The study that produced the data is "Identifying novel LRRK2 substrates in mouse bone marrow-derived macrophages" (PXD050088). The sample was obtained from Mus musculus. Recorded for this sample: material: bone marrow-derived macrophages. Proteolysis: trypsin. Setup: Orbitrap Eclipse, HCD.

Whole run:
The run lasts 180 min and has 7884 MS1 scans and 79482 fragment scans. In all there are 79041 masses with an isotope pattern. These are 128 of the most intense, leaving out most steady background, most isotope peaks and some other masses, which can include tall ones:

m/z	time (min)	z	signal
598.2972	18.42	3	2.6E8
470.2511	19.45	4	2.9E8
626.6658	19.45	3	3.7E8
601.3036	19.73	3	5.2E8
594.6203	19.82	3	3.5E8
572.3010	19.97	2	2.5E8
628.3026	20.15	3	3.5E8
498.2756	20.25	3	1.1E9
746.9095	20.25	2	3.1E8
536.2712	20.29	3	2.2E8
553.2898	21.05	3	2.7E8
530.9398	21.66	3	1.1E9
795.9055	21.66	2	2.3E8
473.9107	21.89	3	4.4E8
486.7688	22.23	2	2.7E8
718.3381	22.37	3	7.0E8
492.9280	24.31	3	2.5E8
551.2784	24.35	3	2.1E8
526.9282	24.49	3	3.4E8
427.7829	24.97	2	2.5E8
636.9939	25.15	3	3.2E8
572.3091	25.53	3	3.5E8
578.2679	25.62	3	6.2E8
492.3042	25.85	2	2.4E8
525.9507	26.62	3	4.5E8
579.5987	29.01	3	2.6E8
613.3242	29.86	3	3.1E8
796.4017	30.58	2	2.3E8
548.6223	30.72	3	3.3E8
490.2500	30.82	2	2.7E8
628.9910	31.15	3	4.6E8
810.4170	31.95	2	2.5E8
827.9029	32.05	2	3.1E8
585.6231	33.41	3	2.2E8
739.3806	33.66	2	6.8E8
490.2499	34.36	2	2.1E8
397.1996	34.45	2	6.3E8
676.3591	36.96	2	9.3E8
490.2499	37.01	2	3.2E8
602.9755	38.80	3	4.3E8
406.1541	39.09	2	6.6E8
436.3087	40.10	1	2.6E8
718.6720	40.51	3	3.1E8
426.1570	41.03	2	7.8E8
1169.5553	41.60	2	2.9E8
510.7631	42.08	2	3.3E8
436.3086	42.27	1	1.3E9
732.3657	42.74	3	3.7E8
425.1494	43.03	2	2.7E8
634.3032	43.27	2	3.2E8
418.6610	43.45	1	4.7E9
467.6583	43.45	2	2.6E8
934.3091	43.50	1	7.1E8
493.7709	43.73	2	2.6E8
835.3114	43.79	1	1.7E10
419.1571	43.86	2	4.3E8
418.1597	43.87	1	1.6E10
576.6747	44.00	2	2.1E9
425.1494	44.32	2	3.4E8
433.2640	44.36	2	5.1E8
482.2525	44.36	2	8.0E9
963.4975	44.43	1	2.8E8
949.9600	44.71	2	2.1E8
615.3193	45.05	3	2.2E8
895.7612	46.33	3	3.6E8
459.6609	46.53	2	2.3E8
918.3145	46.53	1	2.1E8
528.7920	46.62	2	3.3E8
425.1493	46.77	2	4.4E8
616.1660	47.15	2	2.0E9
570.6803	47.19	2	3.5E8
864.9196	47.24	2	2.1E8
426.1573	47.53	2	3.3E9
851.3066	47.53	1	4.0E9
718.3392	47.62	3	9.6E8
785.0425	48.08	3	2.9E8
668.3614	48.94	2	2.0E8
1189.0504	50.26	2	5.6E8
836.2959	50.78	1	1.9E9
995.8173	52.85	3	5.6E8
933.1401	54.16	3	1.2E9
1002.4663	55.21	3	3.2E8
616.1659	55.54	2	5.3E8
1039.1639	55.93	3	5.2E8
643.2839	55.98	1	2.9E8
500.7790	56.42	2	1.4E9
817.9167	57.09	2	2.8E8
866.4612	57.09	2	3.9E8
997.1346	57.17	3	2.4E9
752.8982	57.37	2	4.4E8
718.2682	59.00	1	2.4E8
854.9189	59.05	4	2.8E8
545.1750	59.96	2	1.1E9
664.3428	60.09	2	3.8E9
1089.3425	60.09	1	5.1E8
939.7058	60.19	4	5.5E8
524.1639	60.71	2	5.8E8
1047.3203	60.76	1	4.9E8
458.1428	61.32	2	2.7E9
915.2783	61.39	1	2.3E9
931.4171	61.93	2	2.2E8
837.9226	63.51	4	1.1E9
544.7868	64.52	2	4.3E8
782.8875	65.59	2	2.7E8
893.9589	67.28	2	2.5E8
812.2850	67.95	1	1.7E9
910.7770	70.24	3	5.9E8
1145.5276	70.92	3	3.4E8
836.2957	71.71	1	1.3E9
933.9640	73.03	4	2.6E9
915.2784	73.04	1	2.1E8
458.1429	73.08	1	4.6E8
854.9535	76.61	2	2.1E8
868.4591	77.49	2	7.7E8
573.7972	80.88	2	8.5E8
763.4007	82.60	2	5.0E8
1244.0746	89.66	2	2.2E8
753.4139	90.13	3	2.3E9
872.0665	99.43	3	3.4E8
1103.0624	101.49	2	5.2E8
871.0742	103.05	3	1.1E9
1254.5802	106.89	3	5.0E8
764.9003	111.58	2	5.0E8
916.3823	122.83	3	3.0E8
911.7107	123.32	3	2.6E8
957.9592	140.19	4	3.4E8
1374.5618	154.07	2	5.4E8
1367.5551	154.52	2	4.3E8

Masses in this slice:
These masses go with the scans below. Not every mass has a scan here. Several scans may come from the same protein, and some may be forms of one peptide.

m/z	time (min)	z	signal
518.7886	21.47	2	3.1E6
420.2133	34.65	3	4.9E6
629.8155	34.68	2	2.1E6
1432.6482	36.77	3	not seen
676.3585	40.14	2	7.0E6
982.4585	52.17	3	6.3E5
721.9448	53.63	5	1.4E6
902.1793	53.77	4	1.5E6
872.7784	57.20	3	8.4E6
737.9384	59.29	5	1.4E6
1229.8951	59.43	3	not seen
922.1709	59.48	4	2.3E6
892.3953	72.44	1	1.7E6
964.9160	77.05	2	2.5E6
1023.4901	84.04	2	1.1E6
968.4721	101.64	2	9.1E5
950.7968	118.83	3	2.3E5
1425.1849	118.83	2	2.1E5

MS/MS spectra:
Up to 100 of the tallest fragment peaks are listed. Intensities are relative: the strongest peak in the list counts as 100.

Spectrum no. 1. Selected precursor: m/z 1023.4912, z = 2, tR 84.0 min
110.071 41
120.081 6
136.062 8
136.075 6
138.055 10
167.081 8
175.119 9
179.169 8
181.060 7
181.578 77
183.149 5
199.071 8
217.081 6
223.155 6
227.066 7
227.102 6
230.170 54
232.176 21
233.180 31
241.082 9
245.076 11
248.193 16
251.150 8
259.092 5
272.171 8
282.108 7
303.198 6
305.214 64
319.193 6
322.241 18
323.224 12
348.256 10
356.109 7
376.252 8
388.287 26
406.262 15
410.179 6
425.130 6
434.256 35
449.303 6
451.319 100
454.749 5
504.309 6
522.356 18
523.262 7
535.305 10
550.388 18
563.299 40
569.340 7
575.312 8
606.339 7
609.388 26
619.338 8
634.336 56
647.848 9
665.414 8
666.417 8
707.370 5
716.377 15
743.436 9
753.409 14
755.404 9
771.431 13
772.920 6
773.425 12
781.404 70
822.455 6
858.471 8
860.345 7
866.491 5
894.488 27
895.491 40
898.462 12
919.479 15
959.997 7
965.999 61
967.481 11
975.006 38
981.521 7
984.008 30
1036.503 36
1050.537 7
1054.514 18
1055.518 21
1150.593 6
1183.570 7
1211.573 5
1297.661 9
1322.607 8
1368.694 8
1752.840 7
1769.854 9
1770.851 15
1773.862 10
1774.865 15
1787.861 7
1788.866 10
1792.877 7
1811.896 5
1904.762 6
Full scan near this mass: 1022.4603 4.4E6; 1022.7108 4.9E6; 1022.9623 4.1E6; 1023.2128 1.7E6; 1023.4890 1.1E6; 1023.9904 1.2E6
Annotation:
451.319  y1+ +K[TMTpro]
522.356  y2+ +A
609.388  y3+ +S
898.462  y5+ +C[Carbamidomethyl]E
434.256  b1+ +[TMTpro]-E
563.299  b2+ +E
634.336  b3+ +A
781.404  b4+ +F
894.488  b5+ +I
981.521  b6+ +S
967.481  y6-H3PO4+
1054.514  y7-H3PO4+
1050.537  b7-H3PO4+
406.262  a1+
535.305  a2+
606.339  a3+
753.409  a4+
866.491  a5+
120.081  imm(F)
305.214  cleaved tag
1055.518  y7-H3PO4+ 13C
Top candidate: [TMTpro]-EEAFISS[Phospho]C[Carbamidomethyl]ESAK[TMTpro], probability 95%
From: Lysosomal-trafficking regulator (Lyst, P97412)

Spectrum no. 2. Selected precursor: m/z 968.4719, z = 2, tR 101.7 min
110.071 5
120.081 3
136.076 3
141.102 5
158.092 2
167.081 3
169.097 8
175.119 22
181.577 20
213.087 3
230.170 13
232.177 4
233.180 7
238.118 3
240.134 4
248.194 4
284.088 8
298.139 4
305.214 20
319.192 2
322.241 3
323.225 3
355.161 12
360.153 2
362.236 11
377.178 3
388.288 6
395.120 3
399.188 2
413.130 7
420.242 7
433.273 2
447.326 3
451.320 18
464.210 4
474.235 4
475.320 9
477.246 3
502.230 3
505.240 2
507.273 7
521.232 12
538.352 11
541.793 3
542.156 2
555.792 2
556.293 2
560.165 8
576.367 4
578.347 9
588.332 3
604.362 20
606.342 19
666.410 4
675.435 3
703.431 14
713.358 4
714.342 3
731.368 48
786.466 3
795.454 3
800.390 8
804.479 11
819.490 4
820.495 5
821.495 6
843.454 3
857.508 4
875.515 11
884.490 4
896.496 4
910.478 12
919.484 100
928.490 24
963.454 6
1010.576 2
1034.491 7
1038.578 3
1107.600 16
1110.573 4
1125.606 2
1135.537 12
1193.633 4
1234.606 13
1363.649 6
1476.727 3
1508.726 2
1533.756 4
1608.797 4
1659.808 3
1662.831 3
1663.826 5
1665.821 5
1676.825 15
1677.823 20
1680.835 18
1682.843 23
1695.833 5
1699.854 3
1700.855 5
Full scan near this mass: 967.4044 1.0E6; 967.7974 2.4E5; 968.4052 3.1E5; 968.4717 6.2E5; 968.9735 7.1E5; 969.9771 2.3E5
Annotation:
175.119  y1+ +R
377.178  y3+ +SD
464.210  y4+ +S
521.232  y5+ +G
731.368  y7+ +PL
362.236  b1+ +[TMTpro]-G
475.320  b2+ +L
604.362  b3+ +E
703.431  b4+ +V
804.479  b5+ +T
875.515  b6+ +A
1038.578  b7+ +Y
158.092  y1-NH3+
360.153  y3-NH3+
713.358  y7-H2O+
714.342  y7-NH3+
800.390  y8-H3PO4+
963.454  y9-H3PO4+
1034.491  y10-H3PO4+
1135.537  y11-H3PO4+
1234.606  y12-H3PO4+
1363.649  y13-H3PO4+
1476.727  y14-H3PO4+
786.466  b5-H2O+
857.508  b6-H2O+
1107.600  b8-H3PO4+
447.326  a2+
576.367  a3+
675.435  a4+
919.484  p-H3PO4++
136.076  imm(Y)
305.214  cleaved tag
Top candidate: [TMTpro]-GLEVTAYS[Phospho]PLGSSDR, probability 99%
From: Aldo-keto reductase family 1 member A1 (Akr1a1, Q9JII6)

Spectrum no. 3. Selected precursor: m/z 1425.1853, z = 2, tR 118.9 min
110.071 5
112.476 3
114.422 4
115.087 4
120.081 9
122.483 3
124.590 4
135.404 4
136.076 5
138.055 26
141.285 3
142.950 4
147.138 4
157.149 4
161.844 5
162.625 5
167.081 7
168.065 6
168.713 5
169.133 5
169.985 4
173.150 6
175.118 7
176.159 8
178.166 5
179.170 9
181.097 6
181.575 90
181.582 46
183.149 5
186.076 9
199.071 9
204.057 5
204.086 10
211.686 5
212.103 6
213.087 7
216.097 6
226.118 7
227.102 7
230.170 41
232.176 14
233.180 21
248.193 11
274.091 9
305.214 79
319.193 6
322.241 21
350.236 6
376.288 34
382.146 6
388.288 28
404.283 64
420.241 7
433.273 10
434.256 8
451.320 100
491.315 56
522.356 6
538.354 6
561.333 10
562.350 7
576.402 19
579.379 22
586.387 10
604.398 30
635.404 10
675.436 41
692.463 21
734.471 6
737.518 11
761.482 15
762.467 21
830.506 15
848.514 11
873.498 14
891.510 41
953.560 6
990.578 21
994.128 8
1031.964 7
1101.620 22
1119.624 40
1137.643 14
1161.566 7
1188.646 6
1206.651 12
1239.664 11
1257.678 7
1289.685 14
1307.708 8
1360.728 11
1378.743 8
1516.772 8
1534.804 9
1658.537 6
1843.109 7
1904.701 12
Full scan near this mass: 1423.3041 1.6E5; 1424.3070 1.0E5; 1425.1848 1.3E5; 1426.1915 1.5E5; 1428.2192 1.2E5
Annotation:
451.320  y1+ +K[TMTpro]
579.379  y2+ +Q
692.463  y3+ +L
953.560  y6+ +SSS
1137.643  y8+ +PS
404.283  b1+ +[TMTpro]-V
491.315  b2+ +S
604.398  b3+ +I
675.436  b4+ +A
762.467  b5+ +S
891.510  b6+ +E
990.578  b7+ +V
1119.624  b8+ +E
1206.651  b9+ +S
1307.708  b10+ +T
1378.743  b11+ +A
562.350  y2-NH3+
761.482  y4-H2O+
848.514  y5-H2O+
586.387  b3-H2O+
873.498  b6-H2O+
1101.620  b8-H2O+
1188.646  b9-H2O+
1289.685  b10-H2O+
1360.728  b11-H2O+
376.288  a1+
576.402  a3+
734.471  a5+
305.214  cleaved tag
Top candidate: [TMTpro]-VSIASEVESTAS[Phospho]S[Phospho]PSSSSLQK[TMTpro], probability 60% or [TMTpro]-VSIASEVESTASS[Phospho]PSSSS[Phospho]LQK[TMTpro], probability 15% or [TMTpro]-VSIASEVESTAS[Phospho]SPSSSS[Phospho]LQK[TMTpro], probability 5%
The fragments leave the site open.
From: Copper-transporting ATPase 1 (Atp7a, Q64430)

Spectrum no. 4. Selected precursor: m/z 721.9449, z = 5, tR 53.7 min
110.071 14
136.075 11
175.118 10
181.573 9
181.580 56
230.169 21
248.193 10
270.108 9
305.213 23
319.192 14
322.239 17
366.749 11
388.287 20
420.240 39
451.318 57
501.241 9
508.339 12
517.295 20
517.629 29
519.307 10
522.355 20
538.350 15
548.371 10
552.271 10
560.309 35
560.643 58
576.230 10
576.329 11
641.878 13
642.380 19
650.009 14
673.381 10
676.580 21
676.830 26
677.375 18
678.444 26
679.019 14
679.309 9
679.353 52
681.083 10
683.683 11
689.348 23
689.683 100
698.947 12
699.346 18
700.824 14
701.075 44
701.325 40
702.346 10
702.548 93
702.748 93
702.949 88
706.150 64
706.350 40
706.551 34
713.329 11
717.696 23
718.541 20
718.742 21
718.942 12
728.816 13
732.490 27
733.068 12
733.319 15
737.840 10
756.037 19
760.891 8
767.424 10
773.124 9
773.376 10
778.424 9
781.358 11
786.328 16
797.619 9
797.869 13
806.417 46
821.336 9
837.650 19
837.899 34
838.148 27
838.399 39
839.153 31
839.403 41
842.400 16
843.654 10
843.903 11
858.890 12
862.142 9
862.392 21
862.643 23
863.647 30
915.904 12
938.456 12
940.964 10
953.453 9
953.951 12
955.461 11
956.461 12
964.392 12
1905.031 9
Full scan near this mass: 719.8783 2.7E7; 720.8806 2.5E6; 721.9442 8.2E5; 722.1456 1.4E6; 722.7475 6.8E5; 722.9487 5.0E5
Annotation:
451.318  y1+ +K[TMTpro]
678.444  y3+ +NL
517.295  y10+++
560.309  y11+++ +E
650.009  y14+++ +PGD
679.019  y15+++ +S
420.240  b1+ +[TMTpro]-D
519.307  b2+ +V
576.329  b3+ +G
677.375  b4+ +T
806.417  b5+ +E
728.816  b10++
786.328  b11++ +D
964.392  b15++
641.878  y8-NH3++
821.336  b12-NH3++
778.424  a5+
702.346  p-H3PO4^5
718.541  p-NH3^5
136.075  imm(Y)
305.213  cleaved tag
517.629  y10+++ 13C
560.643  y11+++ 13C
642.380  y8-NH3++ 13C
718.742  p-NH3^5 13C
718.942  p-NH3^5 13C2
Top candidate: [TMTpro]-DVGTEPRS[Phospho]DDDSPGDESYPRRPDNLK[TMTpro], probability 90%
From: Lysosomal-trafficking regulator (Lyst, P97412)

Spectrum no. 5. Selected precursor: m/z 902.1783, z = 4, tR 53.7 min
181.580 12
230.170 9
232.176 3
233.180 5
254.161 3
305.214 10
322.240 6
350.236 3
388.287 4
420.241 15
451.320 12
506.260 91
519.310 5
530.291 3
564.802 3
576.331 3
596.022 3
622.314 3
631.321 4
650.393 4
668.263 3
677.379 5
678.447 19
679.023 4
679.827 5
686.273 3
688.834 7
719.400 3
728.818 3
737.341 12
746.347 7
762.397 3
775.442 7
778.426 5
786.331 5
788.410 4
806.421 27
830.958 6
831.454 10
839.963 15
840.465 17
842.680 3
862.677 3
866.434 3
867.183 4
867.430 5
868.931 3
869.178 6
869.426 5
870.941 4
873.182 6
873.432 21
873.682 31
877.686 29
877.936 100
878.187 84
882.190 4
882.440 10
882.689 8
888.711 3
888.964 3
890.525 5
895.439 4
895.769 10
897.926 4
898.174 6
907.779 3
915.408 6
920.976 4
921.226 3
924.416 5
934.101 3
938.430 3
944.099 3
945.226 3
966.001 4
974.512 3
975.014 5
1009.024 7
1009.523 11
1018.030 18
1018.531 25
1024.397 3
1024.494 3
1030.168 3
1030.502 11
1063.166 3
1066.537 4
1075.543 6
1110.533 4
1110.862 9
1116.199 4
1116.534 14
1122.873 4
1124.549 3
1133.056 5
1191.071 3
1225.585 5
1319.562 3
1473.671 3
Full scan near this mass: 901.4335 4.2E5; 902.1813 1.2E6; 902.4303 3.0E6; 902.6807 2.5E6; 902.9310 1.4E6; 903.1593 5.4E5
Same neutral mass as scan 4, at another charge and at about the same time. Recurring here: that scan's b3+, b4+, b5+, b10++, b11++, y1+, y3+ and y15+++.
Annotation:
451.320  y1+ +K[TMTpro]
678.447  y3+ +NL
890.525  y5+ +PD
650.393  y8++ +PRR
775.442  y10++ +SY
839.963  y11++ +E
974.512  y14++ +PGD
1018.030  y15++ +S
679.023  y15+++
1075.543  y16++ +D
1133.056  y17++ +D
934.101  y21+++
420.241  b1+ +[TMTpro]-D
519.310  b2+ +V
576.331  b3+ +G
677.379  b4+ +T
806.421  b5+ +E
530.291  b7++ +PR
728.818  b10++ +S[Phospho]DD
786.331  b11++ +D
830.958  y11-H2O++
831.454  y11-NH3++
888.964  y12-NH3++
966.001  y14-NH3++
1009.024  y15-H2O++
1009.523  y15-NH3++
1066.537  y16-H2O++
1124.549  y17-NH3++
788.410  b5-H2O+
564.802  b8-H3PO4++
622.314  b9-H3PO4++
679.827  b10-H3PO4++
1473.671  b11-H3PO4+
737.341  b11-H3PO4++
915.408  b15-H3PO4++
778.426  a5+
877.686  p-H3PO4++++
897.926  p-NH3++++
305.214  cleaved tag
840.465  y11++ 13C
877.936  p-H3PO4++++ 13C
878.187  p-H3PO4++++ 13C2
898.174  p-NH3++++ 13C
975.014  y14++ 13C
1018.531  y15++ 13C
Top candidate: [TMTpro]-DVGTEPRS[Phospho]DDDSPGDESYPRRPDNLK[TMTpro], probability 99%
From: Lysosomal-trafficking regulator (Lyst, P97412)

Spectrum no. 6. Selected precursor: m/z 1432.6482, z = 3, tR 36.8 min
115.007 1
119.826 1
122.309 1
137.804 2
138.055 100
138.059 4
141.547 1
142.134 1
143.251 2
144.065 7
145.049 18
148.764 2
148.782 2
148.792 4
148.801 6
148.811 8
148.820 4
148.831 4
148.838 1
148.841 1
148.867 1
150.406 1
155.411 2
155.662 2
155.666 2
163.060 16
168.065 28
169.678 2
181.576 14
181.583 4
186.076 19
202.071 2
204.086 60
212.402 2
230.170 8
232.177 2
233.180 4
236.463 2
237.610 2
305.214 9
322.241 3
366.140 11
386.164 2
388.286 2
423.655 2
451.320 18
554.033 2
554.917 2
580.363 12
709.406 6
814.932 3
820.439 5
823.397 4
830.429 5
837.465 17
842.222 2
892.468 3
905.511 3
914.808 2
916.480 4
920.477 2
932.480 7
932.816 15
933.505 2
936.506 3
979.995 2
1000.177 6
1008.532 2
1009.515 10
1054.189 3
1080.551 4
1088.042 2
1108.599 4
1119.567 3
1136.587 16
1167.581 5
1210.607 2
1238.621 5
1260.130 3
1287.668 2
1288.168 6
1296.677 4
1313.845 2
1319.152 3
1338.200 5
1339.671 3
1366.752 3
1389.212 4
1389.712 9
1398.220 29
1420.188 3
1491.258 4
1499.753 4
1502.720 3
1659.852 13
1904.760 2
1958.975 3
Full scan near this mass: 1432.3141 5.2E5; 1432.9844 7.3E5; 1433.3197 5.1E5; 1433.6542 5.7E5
Annotation: -
Top candidate: unidentified

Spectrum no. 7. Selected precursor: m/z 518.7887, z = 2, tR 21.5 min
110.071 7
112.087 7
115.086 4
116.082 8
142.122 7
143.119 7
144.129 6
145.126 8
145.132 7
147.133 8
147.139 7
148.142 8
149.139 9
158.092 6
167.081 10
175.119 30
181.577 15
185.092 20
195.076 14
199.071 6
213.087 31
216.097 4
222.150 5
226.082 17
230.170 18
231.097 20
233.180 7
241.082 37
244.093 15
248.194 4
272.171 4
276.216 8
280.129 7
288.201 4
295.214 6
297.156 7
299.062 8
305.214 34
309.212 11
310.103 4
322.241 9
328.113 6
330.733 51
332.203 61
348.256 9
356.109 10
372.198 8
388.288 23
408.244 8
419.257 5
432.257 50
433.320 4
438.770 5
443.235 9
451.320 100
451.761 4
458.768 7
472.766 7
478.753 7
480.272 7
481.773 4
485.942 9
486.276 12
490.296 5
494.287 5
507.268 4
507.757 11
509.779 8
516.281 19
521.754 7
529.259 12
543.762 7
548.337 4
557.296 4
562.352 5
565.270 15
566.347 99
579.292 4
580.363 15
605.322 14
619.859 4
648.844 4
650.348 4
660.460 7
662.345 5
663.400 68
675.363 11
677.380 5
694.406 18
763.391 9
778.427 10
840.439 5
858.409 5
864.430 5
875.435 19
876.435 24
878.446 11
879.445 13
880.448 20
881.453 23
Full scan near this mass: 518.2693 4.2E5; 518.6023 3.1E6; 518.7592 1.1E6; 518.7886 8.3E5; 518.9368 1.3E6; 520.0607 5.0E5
Annotation:
175.119  y1+ +R
432.257  y4+ +GTV
419.257  b1+ +[TMTpro]-N
490.296  b2+ +A
605.322  b3+ +D
662.345  b4+ +G
763.391  b5+ +T
158.092  y1-NH3+
509.779  p-H2O++
112.087  imm(R-NH3)
305.214  cleaved tag
Top candidate: [TMTpro]-NADGTVR, probability 90%
From: Aldo-keto reductase family 1 member A1 (Akr1a1, Q9JII6)

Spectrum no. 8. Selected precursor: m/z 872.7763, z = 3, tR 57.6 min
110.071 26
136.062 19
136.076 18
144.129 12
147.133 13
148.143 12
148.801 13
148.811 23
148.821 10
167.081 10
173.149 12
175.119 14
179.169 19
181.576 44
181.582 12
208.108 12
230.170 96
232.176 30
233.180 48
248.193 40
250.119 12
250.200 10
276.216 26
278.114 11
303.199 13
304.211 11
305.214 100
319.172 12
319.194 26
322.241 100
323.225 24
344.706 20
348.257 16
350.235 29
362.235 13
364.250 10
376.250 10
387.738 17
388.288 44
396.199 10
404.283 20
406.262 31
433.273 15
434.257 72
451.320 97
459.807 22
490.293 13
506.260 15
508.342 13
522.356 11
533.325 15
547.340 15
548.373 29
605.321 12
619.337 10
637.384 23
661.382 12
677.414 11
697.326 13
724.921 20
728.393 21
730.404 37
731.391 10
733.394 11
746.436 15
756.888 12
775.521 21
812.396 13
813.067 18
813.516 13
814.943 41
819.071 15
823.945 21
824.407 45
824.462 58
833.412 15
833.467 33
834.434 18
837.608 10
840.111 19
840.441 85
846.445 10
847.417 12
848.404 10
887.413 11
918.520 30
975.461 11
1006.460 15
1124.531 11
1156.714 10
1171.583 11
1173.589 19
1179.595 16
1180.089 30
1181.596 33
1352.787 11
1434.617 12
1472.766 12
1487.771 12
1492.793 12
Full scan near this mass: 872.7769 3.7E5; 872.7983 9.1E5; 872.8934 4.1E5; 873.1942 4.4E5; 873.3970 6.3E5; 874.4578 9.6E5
Annotation:
451.320  y1+ +K[TMTpro]
508.342  y2+ +G
303.199  y3++ +P
362.235  b1+ +[TMTpro]-G
728.393  b12++
756.888  b13++ +G
1006.460  b17++
812.396  y5-NH3+
840.111  p-H3PO4+++
305.214  cleaved tag
Top candidate: [TMTpro]-GEPGSPAGRGERGFQGS[Phospho]PGK[TMTpro], probability 30%
From: Ficolin-1 (Fcn1, O70165), if the peptide is right

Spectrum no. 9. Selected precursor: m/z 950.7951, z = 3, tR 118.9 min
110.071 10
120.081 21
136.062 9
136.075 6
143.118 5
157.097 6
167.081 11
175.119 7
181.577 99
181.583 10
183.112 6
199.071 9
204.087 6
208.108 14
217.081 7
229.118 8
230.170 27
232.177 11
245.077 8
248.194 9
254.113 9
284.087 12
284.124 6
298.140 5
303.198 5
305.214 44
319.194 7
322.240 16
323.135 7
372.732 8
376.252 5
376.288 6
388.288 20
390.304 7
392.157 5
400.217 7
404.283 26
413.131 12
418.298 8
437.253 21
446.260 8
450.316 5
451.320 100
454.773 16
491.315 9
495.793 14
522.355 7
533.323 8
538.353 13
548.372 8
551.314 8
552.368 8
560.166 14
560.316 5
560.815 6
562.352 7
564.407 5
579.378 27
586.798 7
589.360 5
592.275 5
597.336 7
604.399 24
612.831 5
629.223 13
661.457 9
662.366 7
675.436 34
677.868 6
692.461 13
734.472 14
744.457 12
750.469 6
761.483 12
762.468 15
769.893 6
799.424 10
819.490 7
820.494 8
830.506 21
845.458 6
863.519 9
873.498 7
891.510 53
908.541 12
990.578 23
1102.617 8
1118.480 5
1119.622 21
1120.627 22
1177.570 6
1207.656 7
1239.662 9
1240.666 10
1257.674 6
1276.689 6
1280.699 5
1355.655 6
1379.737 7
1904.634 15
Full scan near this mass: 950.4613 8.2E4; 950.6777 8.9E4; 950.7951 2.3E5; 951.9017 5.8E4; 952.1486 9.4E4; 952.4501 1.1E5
Annotation:
451.320  y1+ +K[TMTpro]
579.378  y2+ +Q
692.461  y3+ +L
404.283  b1+ +[TMTpro]-V
491.315  b2+ +S
604.399  b3+ +I
675.436  b4+ +A
762.468  b5+ +S
891.510  b6+ +E
990.578  b7+ +V
1119.622  b8+ +E
562.352  y2-NH3+
761.483  y4-H3PO4+
744.457  b5-H2O+
873.498  b6-H2O+
376.288  a1+
734.472  a5+
863.519  a6+
305.214  cleaved tag
1120.627  b8+ 13C
Top candidate: [TMTpro]-VSIASEVESTASSPSSS[Phospho]S[Phospho]LQK[TMTpro] via the M+1 peak, probability 20% or [TMTpro]-VSIASEVESTASS[Phospho]PSSSS[Phospho]LQK[TMTpro] via the M+1 peak, probability 20% or [TMTpro]-VSIASEVESTASSPSS[Phospho]SS[Phospho]LQK[TMTpro] via the M+1 peak, probability 15% or [TMTpro]-VSIASEVESTASSPS[Phospho]SSS[Phospho]LQK[TMTpro] via the M+1 peak, probability 10%
The fragments leave the site open.
From: Copper-transporting ATPase 1 (Atp7a, Q64430), if the peptide is right

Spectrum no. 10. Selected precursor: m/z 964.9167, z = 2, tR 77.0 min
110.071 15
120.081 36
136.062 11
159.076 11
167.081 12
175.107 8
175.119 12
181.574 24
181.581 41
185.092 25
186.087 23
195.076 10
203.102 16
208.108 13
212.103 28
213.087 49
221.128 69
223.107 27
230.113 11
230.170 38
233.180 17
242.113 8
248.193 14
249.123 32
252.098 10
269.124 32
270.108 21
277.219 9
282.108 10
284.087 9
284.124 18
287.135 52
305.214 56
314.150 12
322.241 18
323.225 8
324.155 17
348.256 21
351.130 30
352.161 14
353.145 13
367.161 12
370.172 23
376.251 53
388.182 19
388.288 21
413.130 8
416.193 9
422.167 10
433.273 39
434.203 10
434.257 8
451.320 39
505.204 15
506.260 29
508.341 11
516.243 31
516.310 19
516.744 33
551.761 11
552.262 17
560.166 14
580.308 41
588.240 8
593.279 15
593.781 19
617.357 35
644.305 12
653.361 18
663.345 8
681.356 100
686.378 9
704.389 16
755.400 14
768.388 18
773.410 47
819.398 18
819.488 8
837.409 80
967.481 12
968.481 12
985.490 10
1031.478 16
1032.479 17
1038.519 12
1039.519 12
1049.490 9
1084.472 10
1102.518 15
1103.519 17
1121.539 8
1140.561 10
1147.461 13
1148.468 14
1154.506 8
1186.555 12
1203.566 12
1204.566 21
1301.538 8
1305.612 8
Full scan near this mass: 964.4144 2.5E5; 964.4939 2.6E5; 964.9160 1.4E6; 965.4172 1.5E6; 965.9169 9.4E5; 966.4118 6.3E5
Annotation:
223.107  y2+ +FG
324.155  y3+ +T
376.251  b1+ +[TMTpro]-A
433.273  b2+ +G
580.308  b3+ +M[Oxidation]
681.356  b4+ +T
768.388  b5+ +S
1147.461  b8+ +S[Phospho]PD
434.203  y4-H2O+
516.310  b3-CH4SO+
617.357  b4-CH4SO+
663.345  b4-H2O+
704.389  b5-CH4SO+
837.409  b6-H3PO4+
1049.490  b8-H3PO4+
1154.506  b9-CH4SO+
1301.538  b10-H2O+
348.256  a1+
653.361  a4+
269.124  TGQ-H2O internal
284.124  PDA internal
287.135  TGQ internal
388.182  TTGQ internal
120.081  imm(F)
305.214  cleaved tag
1148.468  b8+ 13C
Top candidate: [TMTpro]-AGM[Oxidation]TSS[Phospho]PDATTGQTFG, probability 98%
From: Zinc finger protein 148 (Znf148, Q61624)

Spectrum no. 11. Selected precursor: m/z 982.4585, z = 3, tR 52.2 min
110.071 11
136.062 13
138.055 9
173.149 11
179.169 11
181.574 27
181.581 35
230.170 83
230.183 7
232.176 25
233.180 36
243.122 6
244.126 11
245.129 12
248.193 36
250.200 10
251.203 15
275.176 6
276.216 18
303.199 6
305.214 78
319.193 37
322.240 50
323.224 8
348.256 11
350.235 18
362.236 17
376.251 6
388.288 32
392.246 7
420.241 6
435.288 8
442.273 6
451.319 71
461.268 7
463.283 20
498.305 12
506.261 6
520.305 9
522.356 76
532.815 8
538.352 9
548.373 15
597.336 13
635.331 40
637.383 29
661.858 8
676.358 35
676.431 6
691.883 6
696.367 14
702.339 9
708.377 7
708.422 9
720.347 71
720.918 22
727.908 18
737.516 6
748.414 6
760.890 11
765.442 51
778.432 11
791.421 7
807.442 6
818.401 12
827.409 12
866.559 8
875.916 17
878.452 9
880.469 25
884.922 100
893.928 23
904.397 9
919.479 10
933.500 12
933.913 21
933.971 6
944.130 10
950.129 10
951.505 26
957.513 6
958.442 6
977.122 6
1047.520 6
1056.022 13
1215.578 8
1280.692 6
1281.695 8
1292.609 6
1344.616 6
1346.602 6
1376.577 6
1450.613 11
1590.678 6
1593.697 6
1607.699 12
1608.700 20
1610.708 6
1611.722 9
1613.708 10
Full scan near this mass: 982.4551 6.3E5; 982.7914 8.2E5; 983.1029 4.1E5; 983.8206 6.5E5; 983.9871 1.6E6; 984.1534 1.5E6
Annotation: -
Top candidate: none found

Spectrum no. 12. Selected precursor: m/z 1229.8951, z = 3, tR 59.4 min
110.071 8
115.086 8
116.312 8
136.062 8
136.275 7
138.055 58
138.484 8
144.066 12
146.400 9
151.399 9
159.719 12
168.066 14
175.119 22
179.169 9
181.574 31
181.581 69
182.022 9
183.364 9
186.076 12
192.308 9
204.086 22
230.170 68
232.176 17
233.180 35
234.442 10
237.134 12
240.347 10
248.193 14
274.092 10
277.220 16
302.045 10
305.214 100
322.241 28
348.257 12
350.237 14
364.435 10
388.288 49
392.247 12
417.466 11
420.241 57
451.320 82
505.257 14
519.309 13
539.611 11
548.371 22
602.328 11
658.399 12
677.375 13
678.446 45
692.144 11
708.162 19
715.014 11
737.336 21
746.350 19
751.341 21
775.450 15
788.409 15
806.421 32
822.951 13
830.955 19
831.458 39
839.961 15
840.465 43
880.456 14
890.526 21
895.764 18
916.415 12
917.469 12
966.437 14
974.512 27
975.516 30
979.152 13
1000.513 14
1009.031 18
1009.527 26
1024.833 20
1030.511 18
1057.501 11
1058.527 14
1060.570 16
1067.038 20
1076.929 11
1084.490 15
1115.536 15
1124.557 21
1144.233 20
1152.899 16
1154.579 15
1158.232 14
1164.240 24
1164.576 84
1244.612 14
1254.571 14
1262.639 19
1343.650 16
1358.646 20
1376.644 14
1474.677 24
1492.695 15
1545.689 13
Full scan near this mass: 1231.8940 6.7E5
Annotation:
451.320  y1+ +K[TMTpro]
678.446  y3+ +NL
890.526  y5+ +PD
839.961  y11++
974.512  y14++ +PGD
420.241  b1+ +[TMTpro]-D
519.309  b2+ +V
677.375  b4+ +GT
806.421  b5+ +E
830.955  y11-H2O++
917.469  y13-NH3++
1009.031  y15-H3PO4++
788.409  b5-H2O+
1358.646  b10-H3PO4+
737.336  b11-H3PO4++
392.247  a1+
305.214  cleaved tag
831.458  y11-H2O++ 13C
840.465  y11++ 13C
1009.527  y15-H3PO4++ 13C
Top candidate: [TMTpro]-DVGTEPRS[Phospho]DDDS[Phospho]PGDESYPRRPDNLK[TMTpro] via the M+2 peak, probability 85%
From: Lysosomal-trafficking regulator (Lyst, P97412)

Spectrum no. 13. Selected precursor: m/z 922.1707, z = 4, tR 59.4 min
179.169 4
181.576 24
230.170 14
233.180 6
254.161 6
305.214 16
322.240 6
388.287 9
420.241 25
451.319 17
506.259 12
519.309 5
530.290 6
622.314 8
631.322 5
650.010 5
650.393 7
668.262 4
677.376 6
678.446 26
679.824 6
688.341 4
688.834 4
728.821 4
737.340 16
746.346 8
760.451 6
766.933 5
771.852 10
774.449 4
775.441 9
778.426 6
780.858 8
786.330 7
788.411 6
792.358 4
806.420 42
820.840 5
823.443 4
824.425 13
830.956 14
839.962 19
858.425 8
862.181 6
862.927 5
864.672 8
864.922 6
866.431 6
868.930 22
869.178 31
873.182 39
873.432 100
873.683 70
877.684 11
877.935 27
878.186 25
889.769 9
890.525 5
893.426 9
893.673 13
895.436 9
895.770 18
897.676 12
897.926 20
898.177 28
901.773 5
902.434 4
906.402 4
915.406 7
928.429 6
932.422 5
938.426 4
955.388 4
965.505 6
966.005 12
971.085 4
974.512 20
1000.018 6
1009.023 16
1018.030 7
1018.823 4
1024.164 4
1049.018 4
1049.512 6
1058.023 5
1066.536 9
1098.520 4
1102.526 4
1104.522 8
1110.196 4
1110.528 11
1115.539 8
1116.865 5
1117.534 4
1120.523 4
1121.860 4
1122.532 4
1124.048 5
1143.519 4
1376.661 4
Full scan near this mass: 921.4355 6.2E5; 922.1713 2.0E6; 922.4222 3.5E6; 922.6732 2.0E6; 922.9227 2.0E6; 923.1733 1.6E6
Against scan 4, the neutral mass is about 79.97 Da heavier. Shared peaks include that scan's b2+, b4+, b5+, b10++, b11++, y1+, y3+ and y14+++.
Annotation:
451.319  y1+ +K[TMTpro]
678.446  y3+ +NL
890.525  y5+ +PD
650.393  y8++ +PRR
775.441  y10++ +SY
839.962  y11++ +E
974.512  y14++ +PGD
650.010  y14+++
420.241  b1+ +[TMTpro]-D
519.309  b2+ +V
677.376  b4+ +GT
806.420  b5+ +E
530.290  b7++ +PR
728.821  b10++ +S[Phospho]DD
786.330  b11++ +D
766.933  y10-NH3++
830.956  y11-H2O++
965.505  y14-H2O++
966.005  y14-NH3++
1009.023  y15-H3PO4++
1066.536  y16-H3PO4++
1124.048  y17-H3PO4++
788.411  b5-H2O+
622.314  b9-H3PO4++
679.824  b10-H3PO4++
737.340  b11-H3PO4++
820.840  b12-H3PO4++
955.388  b15-H3PO4++
778.426  a5+
897.676  p-H3PO4++++
305.214  cleaved tag
897.926  p-H3PO4++++ 13C
898.177  p-H3PO4++++ 13C2
Top candidate: [TMTpro]-DVGTEPRS[Phospho]DDDS[Phospho]PGDESYPRRPDNLK[TMTpro], probability 95%
From: Lysosomal-trafficking regulator (Lyst, P97412)

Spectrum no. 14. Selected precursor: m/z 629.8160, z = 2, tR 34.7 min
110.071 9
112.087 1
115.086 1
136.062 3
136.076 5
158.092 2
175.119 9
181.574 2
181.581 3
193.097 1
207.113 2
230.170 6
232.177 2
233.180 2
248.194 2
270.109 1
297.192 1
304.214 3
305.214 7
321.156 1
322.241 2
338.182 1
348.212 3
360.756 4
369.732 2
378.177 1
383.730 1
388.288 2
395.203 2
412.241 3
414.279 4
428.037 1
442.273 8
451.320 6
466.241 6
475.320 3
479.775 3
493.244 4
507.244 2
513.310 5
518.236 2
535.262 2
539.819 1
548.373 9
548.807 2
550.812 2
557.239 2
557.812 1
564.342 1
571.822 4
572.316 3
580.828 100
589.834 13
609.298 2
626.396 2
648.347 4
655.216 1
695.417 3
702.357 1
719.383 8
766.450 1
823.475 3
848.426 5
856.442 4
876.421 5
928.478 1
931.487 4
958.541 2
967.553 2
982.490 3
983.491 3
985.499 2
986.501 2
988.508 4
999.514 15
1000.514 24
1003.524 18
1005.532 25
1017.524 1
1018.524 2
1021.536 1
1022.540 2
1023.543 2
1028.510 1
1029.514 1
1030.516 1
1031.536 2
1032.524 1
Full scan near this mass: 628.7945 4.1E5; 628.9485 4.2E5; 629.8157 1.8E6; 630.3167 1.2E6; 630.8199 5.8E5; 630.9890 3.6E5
Annotation:
175.119  y1+ +R
338.182  y2+ +Y
395.203  y3+ +G
466.241  y4+ +A
442.273  b1+ +[TMTpro]-H
513.310  b2+ +A
626.396  b3+ +L
158.092  y1-NH3+
321.156  y2-NH3+
378.177  y3-NH3+
535.262  y5-H3PO4+
648.347  y6-H3PO4+
719.383  y7-H3PO4+
695.417  b4-H3PO4+
348.212  b4-H3PO4++
766.450  b5-H3PO4+
383.730  b5-H3PO4++
823.475  b6-H3PO4+
412.241  b6-H3PO4++
414.279  a1+
580.828  p-H3PO4++
110.071  imm(H)
112.087  imm(R-NH3)
136.076  imm(Y)
305.214  cleaved tag
Top candidate: [TMTpro]-HALS[Phospho]AGYR, probability 99%
From: Aldo-keto reductase family 1 member A1 (Akr1a1, Q9JII6)

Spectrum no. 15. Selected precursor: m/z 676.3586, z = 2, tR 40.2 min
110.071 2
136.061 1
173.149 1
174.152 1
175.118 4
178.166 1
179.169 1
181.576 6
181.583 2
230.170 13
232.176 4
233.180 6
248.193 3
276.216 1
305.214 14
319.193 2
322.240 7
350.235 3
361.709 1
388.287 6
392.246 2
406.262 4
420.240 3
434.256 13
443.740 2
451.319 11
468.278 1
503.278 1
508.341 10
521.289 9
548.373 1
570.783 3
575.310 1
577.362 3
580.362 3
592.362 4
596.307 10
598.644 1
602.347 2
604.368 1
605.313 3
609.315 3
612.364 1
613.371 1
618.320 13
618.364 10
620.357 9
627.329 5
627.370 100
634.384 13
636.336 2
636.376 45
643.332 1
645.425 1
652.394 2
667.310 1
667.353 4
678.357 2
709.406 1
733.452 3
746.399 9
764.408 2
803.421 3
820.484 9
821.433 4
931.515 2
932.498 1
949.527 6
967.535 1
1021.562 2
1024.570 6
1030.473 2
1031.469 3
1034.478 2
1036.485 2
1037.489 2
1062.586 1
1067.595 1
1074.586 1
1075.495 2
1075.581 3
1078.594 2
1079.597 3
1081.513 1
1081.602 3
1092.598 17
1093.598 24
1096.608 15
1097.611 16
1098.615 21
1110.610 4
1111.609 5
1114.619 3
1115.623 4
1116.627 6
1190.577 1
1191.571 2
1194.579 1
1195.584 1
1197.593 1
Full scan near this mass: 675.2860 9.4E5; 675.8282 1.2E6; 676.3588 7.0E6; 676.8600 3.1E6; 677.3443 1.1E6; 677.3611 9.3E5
Annotation:
451.319  y1+ +K[TMTpro]
508.341  y2+ +G
434.256  b1+ +[TMTpro]-E
521.289  b2+ +S
620.357  b3+ +V
577.362  y3-H3PO4+
634.384  y4-H3PO4+
733.452  y5-H3PO4+
820.484  y6-H3PO4+
503.278  b2-H2O+
602.347  b3-H2O+
746.399  b5-H3PO4+
803.421  b6-H3PO4+
406.262  a1+
592.362  a3+
627.370  p-H3PO4++
667.353  p-H2O++
305.214  cleaved tag
Top candidate: [TMTpro]-ESVGS[Phospho]GK[TMTpro], probability 99%
From: Aldo-keto reductase family 1 member A1 (Akr1a1, Q9JII6)

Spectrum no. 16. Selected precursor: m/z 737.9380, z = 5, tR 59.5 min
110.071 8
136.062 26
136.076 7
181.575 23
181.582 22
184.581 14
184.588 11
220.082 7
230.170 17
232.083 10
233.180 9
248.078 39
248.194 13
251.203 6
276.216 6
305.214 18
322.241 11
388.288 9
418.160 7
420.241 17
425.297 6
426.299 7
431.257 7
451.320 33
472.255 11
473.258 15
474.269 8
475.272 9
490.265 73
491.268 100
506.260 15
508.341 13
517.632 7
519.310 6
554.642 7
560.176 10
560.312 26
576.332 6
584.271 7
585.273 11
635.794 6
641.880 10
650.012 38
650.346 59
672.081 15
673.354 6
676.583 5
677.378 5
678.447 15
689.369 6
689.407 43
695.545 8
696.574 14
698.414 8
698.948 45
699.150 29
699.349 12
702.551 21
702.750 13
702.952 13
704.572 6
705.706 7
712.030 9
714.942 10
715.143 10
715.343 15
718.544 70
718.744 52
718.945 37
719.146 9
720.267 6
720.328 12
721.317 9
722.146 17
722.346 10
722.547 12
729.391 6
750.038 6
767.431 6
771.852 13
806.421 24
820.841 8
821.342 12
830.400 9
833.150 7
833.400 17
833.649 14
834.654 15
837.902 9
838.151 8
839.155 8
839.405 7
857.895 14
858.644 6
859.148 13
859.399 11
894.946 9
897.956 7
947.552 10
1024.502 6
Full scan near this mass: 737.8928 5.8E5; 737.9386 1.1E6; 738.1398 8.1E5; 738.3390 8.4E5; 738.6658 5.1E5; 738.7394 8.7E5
The same neutral mass as scan 13, in a different charge state and at about the same time. Recurring here: scan 13's b1+, b2+, b4+, b5+, y1+, y3+ and y14+++.
Annotation:
451.320  y1+ +K[TMTpro]
678.447  y3+ +NL
560.312  y11+++
650.012  y14+++ +PGD
420.241  b1+ +[TMTpro]-D
519.310  b2+ +V
576.332  b3+ +G
677.378  b4+ +T
806.421  b5+ +E
641.880  y8-NH3++
820.841  b12-H3PO4++
136.076  imm(Y)
305.214  cleaved tag
650.346  y14+++ 13C
821.342  b12-H3PO4++ 13C
Top candidate: [TMTpro]-DVGTEPRS[Phospho]DDDS[Phospho]PGDESYPRRPDNLK[TMTpro], probability 55% or [TMTpro]-DVGTEPRSDDDS[Phospho]PGDES[Phospho]YPRRPDNLK[TMTpro], probability 10% or [TMTpro]-DVGTEPRS[Phospho]DDDSPGDES[Phospho]YPRRPDNLK[TMTpro], probability 10% or [TMTpro]-DVGTEPRS[Phospho]DDDSPGDESY[Phospho]PRRPDNLK[TMTpro], probability 5%
The fragments leave the site open.
From: Lysosomal-trafficking regulator (Lyst, P97412), if the peptide is right

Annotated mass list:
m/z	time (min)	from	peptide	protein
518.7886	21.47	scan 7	[TMTpro]-NADGTVR	Akr1a1
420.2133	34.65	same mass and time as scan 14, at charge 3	[TMTpro]-HALS[Phospho]AGYR	Akr1a1
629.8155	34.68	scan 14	[TMTpro]-HALS[Phospho]AGYR	Akr1a1
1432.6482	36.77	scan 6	not assigned	-
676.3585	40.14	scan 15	[TMTpro]-ESVGS[Phospho]GK[TMTpro]	Akr1a1
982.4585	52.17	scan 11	not assigned	-
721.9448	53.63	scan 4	[TMTpro]-DVGTEPRS[Phospho]DDDSPGDESYPRRPDNLK[TMTpro]	Lyst
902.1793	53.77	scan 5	[TMTpro]-DVGTEPRS[Phospho]DDDSPGDESYPRRPDNLK[TMTpro]	Lyst
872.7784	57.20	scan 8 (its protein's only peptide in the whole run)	[TMTpro]-GEPGSPAGRGERGFQGS[Phospho]PGK[TMTpro] (only a guess)	Fcn1, if the peptide is right (rests on one peptide)
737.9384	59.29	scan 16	[TMTpro]-DVGTEPRS[Phospho]DDDS[Phospho]PGDESYPRRPDNLK[TMTpro] (uncertain)	Lyst, if the peptide is right
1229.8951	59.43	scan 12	[TMTpro]-DVGTEPRS[Phospho]DDDS[Phospho]PGDESYPRRPDNLK[TMTpro] via the M+2 peak	Lyst
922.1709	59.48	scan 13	[TMTpro]-DVGTEPRS[Phospho]DDDS[Phospho]PGDESYPRRPDNLK[TMTpro]	Lyst
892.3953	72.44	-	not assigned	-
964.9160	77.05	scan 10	[TMTpro]-AGM[Oxidation]TSS[Phospho]PDATTGQTFG	Znf148
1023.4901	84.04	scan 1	[TMTpro]-EEAFISS[Phospho]C[Carbamidomethyl]ESAK[TMTpro]	Lyst
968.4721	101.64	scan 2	[TMTpro]-GLEVTAYS[Phospho]PLGSSDR	Akr1a1
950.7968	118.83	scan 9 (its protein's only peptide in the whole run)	[TMTpro]-VSIASEVESTASSPSSS[Phospho]S[Phospho]LQK[TMTpro] via the M+1 peak (only a guess)	Atp7a, if the peptide is right (rests on one peptide)
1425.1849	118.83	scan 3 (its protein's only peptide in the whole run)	[TMTpro]-VSIASEVESTAS[Phospho]S[Phospho]PSSSSLQK[TMTpro] (site uncertain)	Atp7a (rests on one peptide)

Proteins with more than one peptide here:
- Scans 1, 4, 5, 12 and 13: 2 peptides of Lysosomal-trafficking regulator (Lyst, P97412). These scans cover residues 2151-2162 and 2196-2221 of its 3788 residues. Scan 16 may belong here too.
- Scans 2, 7, 14 and 15: 4 peptides of Aldo-keto reductase family 1 member A1 (Akr1a1, Q9JII6). These scans cover residues 35-42, 62-68, 128-134 and 204-218 of its 325 residues.